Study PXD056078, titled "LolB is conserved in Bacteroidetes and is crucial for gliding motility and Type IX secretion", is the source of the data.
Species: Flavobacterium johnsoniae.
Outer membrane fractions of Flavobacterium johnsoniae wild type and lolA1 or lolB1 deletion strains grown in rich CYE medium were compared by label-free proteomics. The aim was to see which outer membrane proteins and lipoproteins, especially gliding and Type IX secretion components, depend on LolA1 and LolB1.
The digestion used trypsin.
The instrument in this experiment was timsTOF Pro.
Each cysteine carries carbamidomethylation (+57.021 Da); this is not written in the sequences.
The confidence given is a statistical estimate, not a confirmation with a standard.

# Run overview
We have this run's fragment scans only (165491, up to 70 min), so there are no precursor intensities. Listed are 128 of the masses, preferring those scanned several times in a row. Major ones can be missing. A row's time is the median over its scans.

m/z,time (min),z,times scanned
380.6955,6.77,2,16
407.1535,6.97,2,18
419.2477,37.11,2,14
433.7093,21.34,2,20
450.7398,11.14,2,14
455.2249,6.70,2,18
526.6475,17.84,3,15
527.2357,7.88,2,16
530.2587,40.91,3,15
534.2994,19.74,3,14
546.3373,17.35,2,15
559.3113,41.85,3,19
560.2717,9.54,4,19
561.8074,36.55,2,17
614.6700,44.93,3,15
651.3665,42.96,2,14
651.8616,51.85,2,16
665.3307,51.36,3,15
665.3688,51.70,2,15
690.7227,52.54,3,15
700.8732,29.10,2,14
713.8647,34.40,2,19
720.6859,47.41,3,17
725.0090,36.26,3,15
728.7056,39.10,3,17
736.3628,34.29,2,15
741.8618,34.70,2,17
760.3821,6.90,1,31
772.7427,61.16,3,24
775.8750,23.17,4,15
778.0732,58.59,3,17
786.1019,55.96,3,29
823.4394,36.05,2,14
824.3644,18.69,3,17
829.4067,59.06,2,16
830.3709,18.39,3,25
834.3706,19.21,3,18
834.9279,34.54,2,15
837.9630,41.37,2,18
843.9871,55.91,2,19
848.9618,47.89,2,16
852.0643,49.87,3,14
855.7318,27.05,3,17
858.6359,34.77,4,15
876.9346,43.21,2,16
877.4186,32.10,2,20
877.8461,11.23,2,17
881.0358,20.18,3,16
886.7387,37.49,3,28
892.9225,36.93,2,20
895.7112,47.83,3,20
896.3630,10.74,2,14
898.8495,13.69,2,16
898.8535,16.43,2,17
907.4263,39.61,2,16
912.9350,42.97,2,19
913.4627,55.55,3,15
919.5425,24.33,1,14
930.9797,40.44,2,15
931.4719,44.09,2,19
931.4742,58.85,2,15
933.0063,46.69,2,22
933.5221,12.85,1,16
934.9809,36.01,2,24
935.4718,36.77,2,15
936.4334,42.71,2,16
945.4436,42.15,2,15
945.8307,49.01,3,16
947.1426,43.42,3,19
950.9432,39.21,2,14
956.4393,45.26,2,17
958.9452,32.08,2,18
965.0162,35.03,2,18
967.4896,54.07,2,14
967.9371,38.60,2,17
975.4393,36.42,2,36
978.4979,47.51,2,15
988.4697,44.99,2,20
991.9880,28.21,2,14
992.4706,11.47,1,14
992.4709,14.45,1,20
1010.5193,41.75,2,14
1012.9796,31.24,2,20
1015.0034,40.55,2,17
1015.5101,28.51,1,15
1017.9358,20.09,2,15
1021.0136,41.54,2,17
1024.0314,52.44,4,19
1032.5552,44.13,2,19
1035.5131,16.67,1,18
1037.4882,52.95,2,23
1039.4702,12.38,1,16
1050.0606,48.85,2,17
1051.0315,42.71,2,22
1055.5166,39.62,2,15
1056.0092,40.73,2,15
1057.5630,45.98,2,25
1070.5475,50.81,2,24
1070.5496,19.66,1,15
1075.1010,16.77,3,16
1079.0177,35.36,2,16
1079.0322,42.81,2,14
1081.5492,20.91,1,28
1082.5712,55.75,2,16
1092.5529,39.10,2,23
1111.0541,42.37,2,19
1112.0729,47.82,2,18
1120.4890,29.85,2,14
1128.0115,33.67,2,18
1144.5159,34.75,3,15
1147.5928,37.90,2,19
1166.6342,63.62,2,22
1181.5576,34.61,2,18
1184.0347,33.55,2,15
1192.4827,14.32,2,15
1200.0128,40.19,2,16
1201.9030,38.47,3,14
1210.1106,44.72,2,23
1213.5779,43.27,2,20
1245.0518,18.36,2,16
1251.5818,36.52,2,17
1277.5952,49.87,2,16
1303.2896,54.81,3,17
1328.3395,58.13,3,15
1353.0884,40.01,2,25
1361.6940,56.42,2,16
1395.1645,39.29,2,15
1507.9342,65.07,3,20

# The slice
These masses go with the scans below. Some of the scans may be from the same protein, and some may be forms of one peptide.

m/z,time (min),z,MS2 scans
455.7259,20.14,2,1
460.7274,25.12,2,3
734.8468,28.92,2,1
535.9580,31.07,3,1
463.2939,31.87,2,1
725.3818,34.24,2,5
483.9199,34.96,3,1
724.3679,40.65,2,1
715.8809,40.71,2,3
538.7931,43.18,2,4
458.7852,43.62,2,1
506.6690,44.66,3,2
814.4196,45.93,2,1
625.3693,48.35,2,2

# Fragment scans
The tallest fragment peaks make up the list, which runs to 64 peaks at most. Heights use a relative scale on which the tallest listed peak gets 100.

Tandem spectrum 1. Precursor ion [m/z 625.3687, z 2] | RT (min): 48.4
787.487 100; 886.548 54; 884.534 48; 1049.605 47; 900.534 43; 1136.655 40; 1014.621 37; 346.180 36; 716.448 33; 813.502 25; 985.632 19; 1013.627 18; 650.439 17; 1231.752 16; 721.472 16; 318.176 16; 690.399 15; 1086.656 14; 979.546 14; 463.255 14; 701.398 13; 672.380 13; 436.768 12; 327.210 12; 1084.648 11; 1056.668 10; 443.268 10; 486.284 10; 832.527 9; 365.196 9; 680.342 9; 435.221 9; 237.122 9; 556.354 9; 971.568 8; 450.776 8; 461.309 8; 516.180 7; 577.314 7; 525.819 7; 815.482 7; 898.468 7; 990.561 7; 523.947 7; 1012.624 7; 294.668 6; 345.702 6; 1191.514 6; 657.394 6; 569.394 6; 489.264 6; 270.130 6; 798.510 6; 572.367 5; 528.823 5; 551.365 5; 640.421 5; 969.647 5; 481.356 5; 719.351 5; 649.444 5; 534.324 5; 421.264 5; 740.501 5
Annotation: 237.122: y2 +AF; 716.448: y6; 787.487: y7 +A; 886.548: y8 +V; 1049.605: y9 +Y; 1136.655: y10 +S; 463.255: b4; 690.399: b6 +AR; 345.702: b6++; 900.534: b8 +PI; 450.776: b8++; 1013.627: b9 +L; 1084.648: b10 +A; 346.180: b3-H2O; 672.380: b6-H2O; 534.324: b10-NH3++; 1056.668: a10
Leading candidate: LSYVARPILAF
Est. probability: 99%
Protein: Methyltransferase domain-containing protein (SAMN05444388_101144, A0A1M6RNV2)

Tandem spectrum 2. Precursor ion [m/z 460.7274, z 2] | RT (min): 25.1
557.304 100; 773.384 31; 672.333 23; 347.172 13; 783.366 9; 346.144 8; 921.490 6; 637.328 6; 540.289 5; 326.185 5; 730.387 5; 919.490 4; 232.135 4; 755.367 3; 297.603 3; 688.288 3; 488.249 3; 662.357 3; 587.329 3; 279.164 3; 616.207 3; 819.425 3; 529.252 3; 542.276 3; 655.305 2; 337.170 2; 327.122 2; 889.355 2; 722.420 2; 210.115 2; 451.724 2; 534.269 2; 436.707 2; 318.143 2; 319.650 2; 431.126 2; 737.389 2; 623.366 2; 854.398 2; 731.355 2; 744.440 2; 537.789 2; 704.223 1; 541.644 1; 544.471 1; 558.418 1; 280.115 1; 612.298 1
Annotation: 347.172: y3 +DGR; 557.304: y5 +PI; 672.333: y6 +D; 773.384: y7 +T; 655.305: y6-NH3; 755.367: y7-H2O; 346.144: b3-H2O; 451.724: precursor-H2O++
Leading candidate: FTDPIDGR
Est. probability: 99%
Protein: Methyltransferase domain-containing protein (SAMN05444388_101144, A0A1M6RNV2)

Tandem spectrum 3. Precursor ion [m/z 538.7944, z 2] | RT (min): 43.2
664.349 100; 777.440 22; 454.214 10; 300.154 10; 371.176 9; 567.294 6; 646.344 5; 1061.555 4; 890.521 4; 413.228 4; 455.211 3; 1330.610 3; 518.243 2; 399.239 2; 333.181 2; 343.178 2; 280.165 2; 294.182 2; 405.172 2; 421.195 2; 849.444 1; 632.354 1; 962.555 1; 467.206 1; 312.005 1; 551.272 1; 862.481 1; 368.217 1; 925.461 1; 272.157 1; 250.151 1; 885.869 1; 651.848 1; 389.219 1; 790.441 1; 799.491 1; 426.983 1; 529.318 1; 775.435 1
Annotation: 294.182: y2 +FK; 454.214: y3 +C; 567.294: y4 +L; 664.349: y5 +P; 777.440: y6 +I; 389.219: y6++; 890.521: y7 +I; 300.154: b3 +GEI; 272.157: a3; 371.176: internal PLC; 518.243: internal PLCF
Leading candidate: GEIIPLCFK
Est. probability: 99%
Protein: Methyltransferase domain-containing protein (SAMN05444388_101144, A0A1M6RNV2)

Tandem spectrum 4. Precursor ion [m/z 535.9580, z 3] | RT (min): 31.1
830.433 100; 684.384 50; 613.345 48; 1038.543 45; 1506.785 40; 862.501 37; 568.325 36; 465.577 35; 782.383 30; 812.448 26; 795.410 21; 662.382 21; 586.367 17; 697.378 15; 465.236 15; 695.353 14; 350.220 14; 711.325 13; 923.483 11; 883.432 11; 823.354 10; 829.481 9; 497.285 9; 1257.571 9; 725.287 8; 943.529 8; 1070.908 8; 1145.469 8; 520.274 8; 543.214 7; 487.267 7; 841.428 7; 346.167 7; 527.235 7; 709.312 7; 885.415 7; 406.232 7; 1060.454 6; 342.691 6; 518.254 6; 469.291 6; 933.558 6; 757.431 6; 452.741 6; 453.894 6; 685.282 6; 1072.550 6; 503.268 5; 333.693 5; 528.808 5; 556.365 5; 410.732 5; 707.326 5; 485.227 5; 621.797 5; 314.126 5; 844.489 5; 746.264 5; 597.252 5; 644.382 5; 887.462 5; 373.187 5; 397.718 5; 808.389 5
Annotation: 613.345: y4; 684.384: y5 +A; 342.691: y5++; 812.448: y6 +Q; 1038.543: y8 +PE; 465.236: y11+++ +HFA; 1506.785: y12 +L; 350.220: b3 +VLH; 497.285: b4 +F; 568.325: b5 +A; 397.718: b7++ +PE; 795.410: y6-NH3; 923.483: y7-H2O; 452.741: b8-H2O++; 469.291: a4
Leading candidate: VLHFAPEQAFYKR
Est. probability: 99%
Protein: Methyltransferase domain-containing protein (SAMN05444388_101144, A0A1M6RNV2)

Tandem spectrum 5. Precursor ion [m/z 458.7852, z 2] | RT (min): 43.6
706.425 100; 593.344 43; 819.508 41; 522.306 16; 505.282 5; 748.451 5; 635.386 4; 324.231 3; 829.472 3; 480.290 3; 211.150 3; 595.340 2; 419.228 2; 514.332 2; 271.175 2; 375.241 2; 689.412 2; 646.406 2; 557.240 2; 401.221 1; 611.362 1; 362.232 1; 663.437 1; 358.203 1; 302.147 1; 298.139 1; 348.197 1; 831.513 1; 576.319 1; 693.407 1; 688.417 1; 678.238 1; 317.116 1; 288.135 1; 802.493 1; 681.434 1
Annotation: 375.241: y3 +SLR; 522.306: y4 +F; 593.344: y5 +A; 706.425: y6 +L; 819.508: y7 +I; 324.231: b3 +PIL; 271.175: y2-NH3; 358.203: y3-NH3; 505.282: y4-NH3; 576.319: y5-NH3; 688.417: y6-H2O; 689.412: y6-NH3; 802.493: y7-NH3; 611.362: b6-H2O; 419.228: internal LAFS
Leading candidate: PILAFSLR
Est. probability: 99%
Protein: Methyltransferase domain-containing protein (SAMN05444388_101144, A0A1M6RNV2)

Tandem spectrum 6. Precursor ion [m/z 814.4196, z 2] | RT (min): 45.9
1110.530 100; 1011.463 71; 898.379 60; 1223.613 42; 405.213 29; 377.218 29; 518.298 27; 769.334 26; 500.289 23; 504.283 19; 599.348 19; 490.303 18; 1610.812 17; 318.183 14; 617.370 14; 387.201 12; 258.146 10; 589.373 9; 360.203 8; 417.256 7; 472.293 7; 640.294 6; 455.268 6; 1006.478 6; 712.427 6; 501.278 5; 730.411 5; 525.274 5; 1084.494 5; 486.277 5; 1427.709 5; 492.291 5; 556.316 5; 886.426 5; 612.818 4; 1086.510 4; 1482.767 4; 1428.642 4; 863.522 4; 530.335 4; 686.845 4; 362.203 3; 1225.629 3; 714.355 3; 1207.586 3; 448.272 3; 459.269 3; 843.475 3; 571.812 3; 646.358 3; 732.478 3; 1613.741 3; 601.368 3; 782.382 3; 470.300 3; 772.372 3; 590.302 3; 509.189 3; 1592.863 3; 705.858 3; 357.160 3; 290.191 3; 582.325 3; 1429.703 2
Annotation: 362.203: y3 +TNK; 640.294: y5 +DY; 769.334: y6 +E; 898.379: y7 +E; 1011.463: y8 +I; 1110.530: y9 +V; 1223.613: y10 +I; 1427.709: y12 +GF; 714.355: y12++; 258.146: b3 +SIG; 405.213: b4 +F; 518.298: b5 +I; 617.370: b6 +V; 387.201: b4-H2O; 500.289: b5-H2O; 599.348: b6-H2O; 377.218: a4; 490.303: a5; 589.373: a6; 318.183: internal IGF; 509.189: internal EDYT
Leading candidate: SIGFIVIEEDYTNK
Est. probability: 99%
Protein: Methyltransferase domain-containing protein (SAMN05444388_101144, A0A1M6RNV2)

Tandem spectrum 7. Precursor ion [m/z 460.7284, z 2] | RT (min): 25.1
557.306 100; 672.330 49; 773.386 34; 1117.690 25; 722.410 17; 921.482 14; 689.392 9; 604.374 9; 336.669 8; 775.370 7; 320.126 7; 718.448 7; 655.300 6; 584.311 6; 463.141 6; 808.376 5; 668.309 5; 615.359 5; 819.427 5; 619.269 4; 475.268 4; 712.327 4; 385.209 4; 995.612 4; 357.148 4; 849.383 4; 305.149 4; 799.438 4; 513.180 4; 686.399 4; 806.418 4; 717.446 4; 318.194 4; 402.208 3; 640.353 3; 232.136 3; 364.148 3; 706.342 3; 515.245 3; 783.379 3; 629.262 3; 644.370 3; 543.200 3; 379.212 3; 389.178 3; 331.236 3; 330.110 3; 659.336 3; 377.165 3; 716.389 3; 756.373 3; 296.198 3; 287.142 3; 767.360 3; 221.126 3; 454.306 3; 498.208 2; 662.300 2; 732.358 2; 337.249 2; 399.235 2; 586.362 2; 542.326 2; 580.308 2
The same precursor as scan 2 and at about the same time. Recurring here: scan 2's y5, y6 and y7.
Annotation: 232.136: y2 +GR; 557.306: y5 +PID; 672.330: y6 +D; 336.669: y6++; 773.386: y7 +T; 364.148: b3 +FTD; 655.300: y6-NH3; 221.126: a2
Leading candidate: FTDPIDGR
Est. probability: 98%
Protein: Methyltransferase domain-containing protein (SAMN05444388_101144, A0A1M6RNV2)

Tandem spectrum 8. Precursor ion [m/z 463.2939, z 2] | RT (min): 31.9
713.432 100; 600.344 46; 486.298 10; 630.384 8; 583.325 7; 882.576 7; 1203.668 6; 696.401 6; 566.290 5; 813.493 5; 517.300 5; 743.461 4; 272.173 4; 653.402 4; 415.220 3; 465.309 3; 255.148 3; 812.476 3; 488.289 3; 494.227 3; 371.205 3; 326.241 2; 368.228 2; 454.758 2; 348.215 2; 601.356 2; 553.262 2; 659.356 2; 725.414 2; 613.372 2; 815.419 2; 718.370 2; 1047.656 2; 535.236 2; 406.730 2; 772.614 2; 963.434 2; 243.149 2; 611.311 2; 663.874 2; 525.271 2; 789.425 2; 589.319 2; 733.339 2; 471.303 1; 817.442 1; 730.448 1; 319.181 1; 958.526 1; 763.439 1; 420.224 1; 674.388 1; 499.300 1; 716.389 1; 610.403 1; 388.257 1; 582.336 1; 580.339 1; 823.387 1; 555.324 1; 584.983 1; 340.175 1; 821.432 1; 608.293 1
Annotation: 272.173: y2 +PR; 486.298: y4 +TI; 600.344: y5 +N; 713.432: y6 +L; 326.241: b3 +LVL; 255.148: y2-NH3; 368.228: y3-NH3; 582.336: y5-H2O; 583.325: y5-NH3; 696.401: y6-NH3; 348.215: y6-H2O++
Leading candidate: LVLNTIPR
Est. probability: 98%
Protein: Methyltransferase domain-containing protein (SAMN05444388_101144, A0A1M6RNV2)

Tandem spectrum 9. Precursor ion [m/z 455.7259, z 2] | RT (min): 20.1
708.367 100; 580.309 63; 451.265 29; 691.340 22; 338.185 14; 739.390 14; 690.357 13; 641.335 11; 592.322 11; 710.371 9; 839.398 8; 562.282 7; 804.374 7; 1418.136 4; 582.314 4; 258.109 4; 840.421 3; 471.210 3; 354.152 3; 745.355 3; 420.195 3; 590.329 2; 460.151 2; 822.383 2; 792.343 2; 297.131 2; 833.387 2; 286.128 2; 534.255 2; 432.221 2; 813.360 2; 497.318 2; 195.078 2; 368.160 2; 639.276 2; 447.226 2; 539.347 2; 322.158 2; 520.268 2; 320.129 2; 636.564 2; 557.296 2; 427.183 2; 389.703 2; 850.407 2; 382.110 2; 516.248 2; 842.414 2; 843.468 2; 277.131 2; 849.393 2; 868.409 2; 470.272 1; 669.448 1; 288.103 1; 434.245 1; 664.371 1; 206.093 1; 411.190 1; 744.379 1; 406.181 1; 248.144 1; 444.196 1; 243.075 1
Annotation: 338.185: y2 +YR; 451.265: y3 +L; 580.309: y4 +E; 708.367: y5 +Q; 839.398: y6 +M; 434.245: y3-NH3; 690.357: y5-H2O; 691.340: y5-NH3; 822.383: y6-NH3; 258.109: internal QE; 534.255: internal QELY
Leading candidate: AMQELYR
Est. probability: 99%
Protein: Methyltransferase domain-containing protein (SAMN05444388_101144, A0A1M6RNV2)

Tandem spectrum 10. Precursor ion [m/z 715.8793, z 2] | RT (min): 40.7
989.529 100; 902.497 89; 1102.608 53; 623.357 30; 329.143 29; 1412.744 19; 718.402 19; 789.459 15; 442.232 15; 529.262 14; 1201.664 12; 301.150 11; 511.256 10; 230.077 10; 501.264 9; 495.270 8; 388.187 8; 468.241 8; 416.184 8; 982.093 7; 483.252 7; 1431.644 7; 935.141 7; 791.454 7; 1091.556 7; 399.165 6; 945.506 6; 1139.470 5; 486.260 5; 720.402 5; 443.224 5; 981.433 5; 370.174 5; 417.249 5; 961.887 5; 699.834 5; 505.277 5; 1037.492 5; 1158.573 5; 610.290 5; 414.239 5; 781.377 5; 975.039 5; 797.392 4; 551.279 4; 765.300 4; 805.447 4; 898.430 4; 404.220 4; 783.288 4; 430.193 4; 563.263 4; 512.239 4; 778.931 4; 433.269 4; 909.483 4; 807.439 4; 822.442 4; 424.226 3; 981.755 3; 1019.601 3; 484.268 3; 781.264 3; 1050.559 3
Annotation: 417.249: y3 +LER; 718.402: y6 +TLS; 805.447: y7 +S; 902.497: y8 +P; 989.529: y9 +S; 495.270: y9++; 1102.608: y10 +L; 1201.664: y11 +V; 230.077: b2 +NN[Deamidated]; 329.143: b3 +V; 442.232: b4 +L; 529.262: b5 +S; 486.260: y4-H2O; 424.226: b4-H2O; 511.256: b5-H2O; 512.239: b5-NH3; 909.483: b9-H2O; 301.150: a3; 501.264: a5
Leading candidate: NN[Deamidated]VLSPSTLSLER
Est. probability: 65%
Next best: N[Deamidated]NVLSPSTLSLER - 30%
Same sequence; the site is what is uncertain.
Protein: Methyltransferase domain-containing protein (SAMN05444388_101144, A0A1M6RNV2)

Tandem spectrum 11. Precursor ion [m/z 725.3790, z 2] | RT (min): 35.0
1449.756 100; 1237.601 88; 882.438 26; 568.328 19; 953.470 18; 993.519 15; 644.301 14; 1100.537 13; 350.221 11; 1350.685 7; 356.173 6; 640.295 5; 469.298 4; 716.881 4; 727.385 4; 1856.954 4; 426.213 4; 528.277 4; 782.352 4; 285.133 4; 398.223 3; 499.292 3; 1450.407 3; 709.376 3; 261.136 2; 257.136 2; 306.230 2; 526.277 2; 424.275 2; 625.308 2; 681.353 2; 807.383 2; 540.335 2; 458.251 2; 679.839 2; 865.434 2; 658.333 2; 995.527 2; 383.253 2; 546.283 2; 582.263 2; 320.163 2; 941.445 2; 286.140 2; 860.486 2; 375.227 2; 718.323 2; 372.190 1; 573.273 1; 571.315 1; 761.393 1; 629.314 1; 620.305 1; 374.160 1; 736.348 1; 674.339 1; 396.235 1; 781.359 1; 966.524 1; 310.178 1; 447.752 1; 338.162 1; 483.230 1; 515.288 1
Compared with scan 4, this peptide measures about 156.11 Da lighter. Shared peaks include that scan's b3 and b5. Shifted by that mass: that scan's y5 to 528.277 (y4 here), y8 to 882.438 (y7 here), y12 to 1350.685 (y11 here).
Annotation: 310.178: y2 +YK; 528.277: y4 +AF; 882.438: y7 +PEQ; 953.470: y8 +A; 1100.537: y9 +F; 1237.601: y10 +H; 1350.685: y11 +L; 350.221: b3 +VLH; 568.328: b5 +FA; 993.519: b9; 1449.756: precursor; 285.133: internal HF; 356.173: internal HFA
Leading candidate: VLHFAPEQAFYK
Est. probability: 99%
Protein: Methyltransferase domain-containing protein (SAMN05444388_101144, A0A1M6RNV2)

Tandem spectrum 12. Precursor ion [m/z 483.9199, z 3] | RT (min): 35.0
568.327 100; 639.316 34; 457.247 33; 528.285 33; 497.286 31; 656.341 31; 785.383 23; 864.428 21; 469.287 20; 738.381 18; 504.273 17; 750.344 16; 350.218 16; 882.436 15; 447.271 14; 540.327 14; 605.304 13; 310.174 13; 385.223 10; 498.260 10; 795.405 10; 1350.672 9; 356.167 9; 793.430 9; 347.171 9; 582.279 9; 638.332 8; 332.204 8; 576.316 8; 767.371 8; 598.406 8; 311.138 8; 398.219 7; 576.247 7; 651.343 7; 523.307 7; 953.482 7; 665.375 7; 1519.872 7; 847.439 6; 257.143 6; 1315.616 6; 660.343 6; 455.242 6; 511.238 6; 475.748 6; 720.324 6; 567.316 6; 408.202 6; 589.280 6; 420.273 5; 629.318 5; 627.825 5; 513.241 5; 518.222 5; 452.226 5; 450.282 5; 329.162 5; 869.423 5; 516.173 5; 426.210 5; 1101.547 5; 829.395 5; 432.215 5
The same neutral mass as scan 11, in a different charge state and at about the same time. The peaks in common include scan 11's b3, b5, y2, y4, y7, y8 and y11.
Annotation: 310.174: y2 +YK; 457.247: y3 +F; 528.285: y4 +A; 656.341: y5 +Q; 785.383: y6 +E; 882.436: y7 +P; 953.482: y8 +A; 1350.672: y11 +LHF; 350.218: b3 +VLH; 497.286: b4 +F; 568.327: b5 +A; 665.375: b6 +P; 639.316: y5-NH3; 767.371: y6-H2O; 864.428: y7-H2O; 332.204: b3-H2O; 540.327: a5; 311.138: internal FY; 347.171: internal QAF; 398.219: internal LHF
Leading candidate: VLHFAPEQAFYK
Est. probability: 99%
Protein: Methyltransferase domain-containing protein (SAMN05444388_101144, A0A1M6RNV2)

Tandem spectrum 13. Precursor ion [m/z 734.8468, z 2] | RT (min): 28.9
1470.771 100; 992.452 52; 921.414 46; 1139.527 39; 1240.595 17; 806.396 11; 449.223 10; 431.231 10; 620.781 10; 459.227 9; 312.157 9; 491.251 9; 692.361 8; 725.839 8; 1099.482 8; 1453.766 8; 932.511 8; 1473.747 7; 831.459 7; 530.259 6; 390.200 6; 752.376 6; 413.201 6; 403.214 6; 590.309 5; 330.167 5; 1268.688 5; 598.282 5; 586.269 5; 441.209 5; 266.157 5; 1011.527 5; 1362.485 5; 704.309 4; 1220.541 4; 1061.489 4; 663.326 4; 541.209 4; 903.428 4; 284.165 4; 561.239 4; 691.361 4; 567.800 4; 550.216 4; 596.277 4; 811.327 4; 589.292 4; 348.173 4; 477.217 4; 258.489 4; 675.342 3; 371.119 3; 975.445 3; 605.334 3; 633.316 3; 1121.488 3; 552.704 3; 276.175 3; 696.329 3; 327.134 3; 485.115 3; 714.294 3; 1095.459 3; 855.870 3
Annotation: 390.200: y3 +DQK; 491.251: y4 +T; 691.361: y6 +SI; 806.396: y7 +D; 921.414: y8 +D; 992.452: y9 +A; 1139.527: y10 +F; 620.781: y11++ +T; 330.167: b3 +EVT; 975.445: y9-NH3; 312.157: b3-H2O; 459.227: b4-H2O; 530.259: b5-H2O; 1061.489: b10-H2O; 725.839: precursor-H2O++
Leading candidate: EVTFADDSITDQK
Est. probability: 99%
Protein: Methyltransferase domain-containing protein (SAMN05444388_101144, A0A1M6RNV2)

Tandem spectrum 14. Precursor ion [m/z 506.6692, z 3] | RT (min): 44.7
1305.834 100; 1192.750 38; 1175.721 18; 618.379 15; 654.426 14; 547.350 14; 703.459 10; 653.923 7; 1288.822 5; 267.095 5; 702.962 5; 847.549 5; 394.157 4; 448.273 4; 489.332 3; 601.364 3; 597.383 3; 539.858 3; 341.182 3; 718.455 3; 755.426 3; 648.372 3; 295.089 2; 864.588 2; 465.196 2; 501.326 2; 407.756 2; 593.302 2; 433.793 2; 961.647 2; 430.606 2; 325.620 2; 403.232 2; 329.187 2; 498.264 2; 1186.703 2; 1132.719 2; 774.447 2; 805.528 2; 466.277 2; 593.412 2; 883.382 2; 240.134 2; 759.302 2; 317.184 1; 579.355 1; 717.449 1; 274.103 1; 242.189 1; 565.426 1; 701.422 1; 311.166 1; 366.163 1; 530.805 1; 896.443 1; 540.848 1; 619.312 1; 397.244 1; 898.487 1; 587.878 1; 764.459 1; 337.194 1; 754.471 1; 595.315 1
Relative to scan 8, this peptide measures about 592.41 Da heavier. Moved by the same mass: that scan's y2 to 864.588 (y7 here), y5 to 1192.750 (y10 here), y6 to 1305.834 (y11 here).
Annotation: 864.588: y7; 489.332: y8++ +I; 539.858: y9++ +T; 1192.750: y10 +N; 1305.834: y11 +L; 702.962: y12++ +V; 654.426: b6; 847.549: y7-NH3; 1175.721: y10-NH3; 587.878: y10-H2O++; 1288.822: y11-NH3
Leading candidate: LVLNTIPRPLLIR
Est. probability: 99%
Protein: Methyltransferase domain-containing protein (SAMN05444388_101144, A0A1M6RNV2)

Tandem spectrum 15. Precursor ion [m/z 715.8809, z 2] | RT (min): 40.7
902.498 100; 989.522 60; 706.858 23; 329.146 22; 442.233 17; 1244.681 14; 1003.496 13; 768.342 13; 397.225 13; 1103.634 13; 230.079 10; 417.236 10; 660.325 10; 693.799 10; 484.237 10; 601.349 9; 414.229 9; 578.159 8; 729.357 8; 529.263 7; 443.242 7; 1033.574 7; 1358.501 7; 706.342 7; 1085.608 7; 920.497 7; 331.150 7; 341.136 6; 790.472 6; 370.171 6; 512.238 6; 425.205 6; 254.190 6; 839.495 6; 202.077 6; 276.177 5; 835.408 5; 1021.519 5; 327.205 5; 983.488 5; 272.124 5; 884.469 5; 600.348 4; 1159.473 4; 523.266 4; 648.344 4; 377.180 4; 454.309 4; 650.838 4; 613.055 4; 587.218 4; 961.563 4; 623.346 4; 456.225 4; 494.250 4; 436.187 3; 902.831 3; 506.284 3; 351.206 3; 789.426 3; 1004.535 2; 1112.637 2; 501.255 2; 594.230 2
Annotation: 902.498: y8; 989.522: y9 +S; 601.349: y11++ +VL; 230.079: b2 +NN[Deamidated]; 329.146: b3 +V; 442.233: b4 +L; 529.263: b5 +S; 884.469: y8-H2O; 443.242: y8-NH3++; 425.205: b4-NH3; 512.238: b5-NH3; 272.124: internal SPS
Leading candidate: NN[Deamidated]VLSPSTLSLER
Est. probability: 35%
Protein: Methyltransferase domain-containing protein (SAMN05444388_101144, A0A1M6RNV2), if the peptide is right

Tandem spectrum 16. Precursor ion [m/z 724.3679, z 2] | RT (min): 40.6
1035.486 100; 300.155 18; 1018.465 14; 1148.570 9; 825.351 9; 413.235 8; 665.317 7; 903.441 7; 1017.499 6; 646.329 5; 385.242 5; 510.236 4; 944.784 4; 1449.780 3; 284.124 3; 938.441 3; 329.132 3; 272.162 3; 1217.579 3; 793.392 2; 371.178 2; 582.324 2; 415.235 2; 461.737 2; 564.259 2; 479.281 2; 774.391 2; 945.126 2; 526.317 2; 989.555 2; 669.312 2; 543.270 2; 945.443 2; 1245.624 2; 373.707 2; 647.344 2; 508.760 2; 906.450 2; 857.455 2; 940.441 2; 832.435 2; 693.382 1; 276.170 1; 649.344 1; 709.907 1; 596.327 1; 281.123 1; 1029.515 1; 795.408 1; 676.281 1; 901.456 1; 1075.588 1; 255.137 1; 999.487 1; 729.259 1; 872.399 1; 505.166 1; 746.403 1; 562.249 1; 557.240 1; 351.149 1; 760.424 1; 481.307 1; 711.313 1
Relative to scan 3, this peptide measures about 371.15 Da heavier. Shared peaks include that scan's b3. Moved by the same mass: that scan's y2 to 665.317 (y5 here), y3 to 825.351 (y6 here), y4 to 938.441 (y7 here), y5 to 1035.486 (y8 here), y6 to 1148.570 (y9 here).
Annotation: 665.317: y5; 825.351: y6 +C; 938.441: y7 +L; 1035.486: y8 +P; 1148.570: y9 +I; 300.155: b3 +GEI; 413.235: b4 +I; 1017.499: y8-H2O; 1018.465: y8-NH3; 649.344: b11-H2O++; 272.162: a3; 385.242: a4; 276.170: internal FK; 564.259: internal CFKQ; 774.391: internal PLCFKQ
Leading candidate: GEIIPLCFKQEN
Est. probability: 90%
Protein: Methyltransferase domain-containing protein (SAMN05444388_101144, A0A1M6RNV2)

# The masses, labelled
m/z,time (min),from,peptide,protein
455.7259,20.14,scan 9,AMQELYR,Methyltransferase domain-containing protein (A0A1M6RNV2)
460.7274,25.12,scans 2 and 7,FTDPIDGR,Methyltransferase domain-containing protein (A0A1M6RNV2)
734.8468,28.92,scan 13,EVTFADDSITDQK,Methyltransferase domain-containing protein (A0A1M6RNV2)
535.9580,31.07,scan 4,VLHFAPEQAFYKR,Methyltransferase domain-containing protein (A0A1M6RNV2)
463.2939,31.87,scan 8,LVLNTIPR,Methyltransferase domain-containing protein (A0A1M6RNV2)
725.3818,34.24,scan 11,VLHFAPEQAFYK,Methyltransferase domain-containing protein (A0A1M6RNV2)
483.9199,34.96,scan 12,VLHFAPEQAFYK,Methyltransferase domain-containing protein (A0A1M6RNV2)
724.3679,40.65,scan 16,GEIIPLCFKQEN,Methyltransferase domain-containing protein (A0A1M6RNV2)
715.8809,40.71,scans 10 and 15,NN[Deamidated]VLSPSTLSLER (site uncertain),Methyltransferase domain-containing protein (A0A1M6RNV2)
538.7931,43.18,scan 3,GEIIPLCFK,Methyltransferase domain-containing protein (A0A1M6RNV2)
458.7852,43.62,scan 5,PILAFSLR,Methyltransferase domain-containing protein (A0A1M6RNV2)
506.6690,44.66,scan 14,LVLNTIPRPLLIR,Methyltransferase domain-containing protein (A0A1M6RNV2)
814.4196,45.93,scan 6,SIGFIVIEEDYTNK,Methyltransferase domain-containing protein (A0A1M6RNV2)
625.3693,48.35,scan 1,LSYVARPILAF,Methyltransferase domain-containing protein (A0A1M6RNV2)

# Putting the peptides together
- Scans 1, 2, 3, 4, 5, 6, 7, 8, 9, 10, 11, 12, 13, 14 and 16: 13 peptides of Methyltransferase domain-containing protein (SAMN05444388_101144, A0A1M6RNV2). These scans cover residues 7-33, 37-44, 59-71, 92-104, 157-163, 182-194, 219-232 and 246-257 of its 257 residues. Scan 15 may belong here too.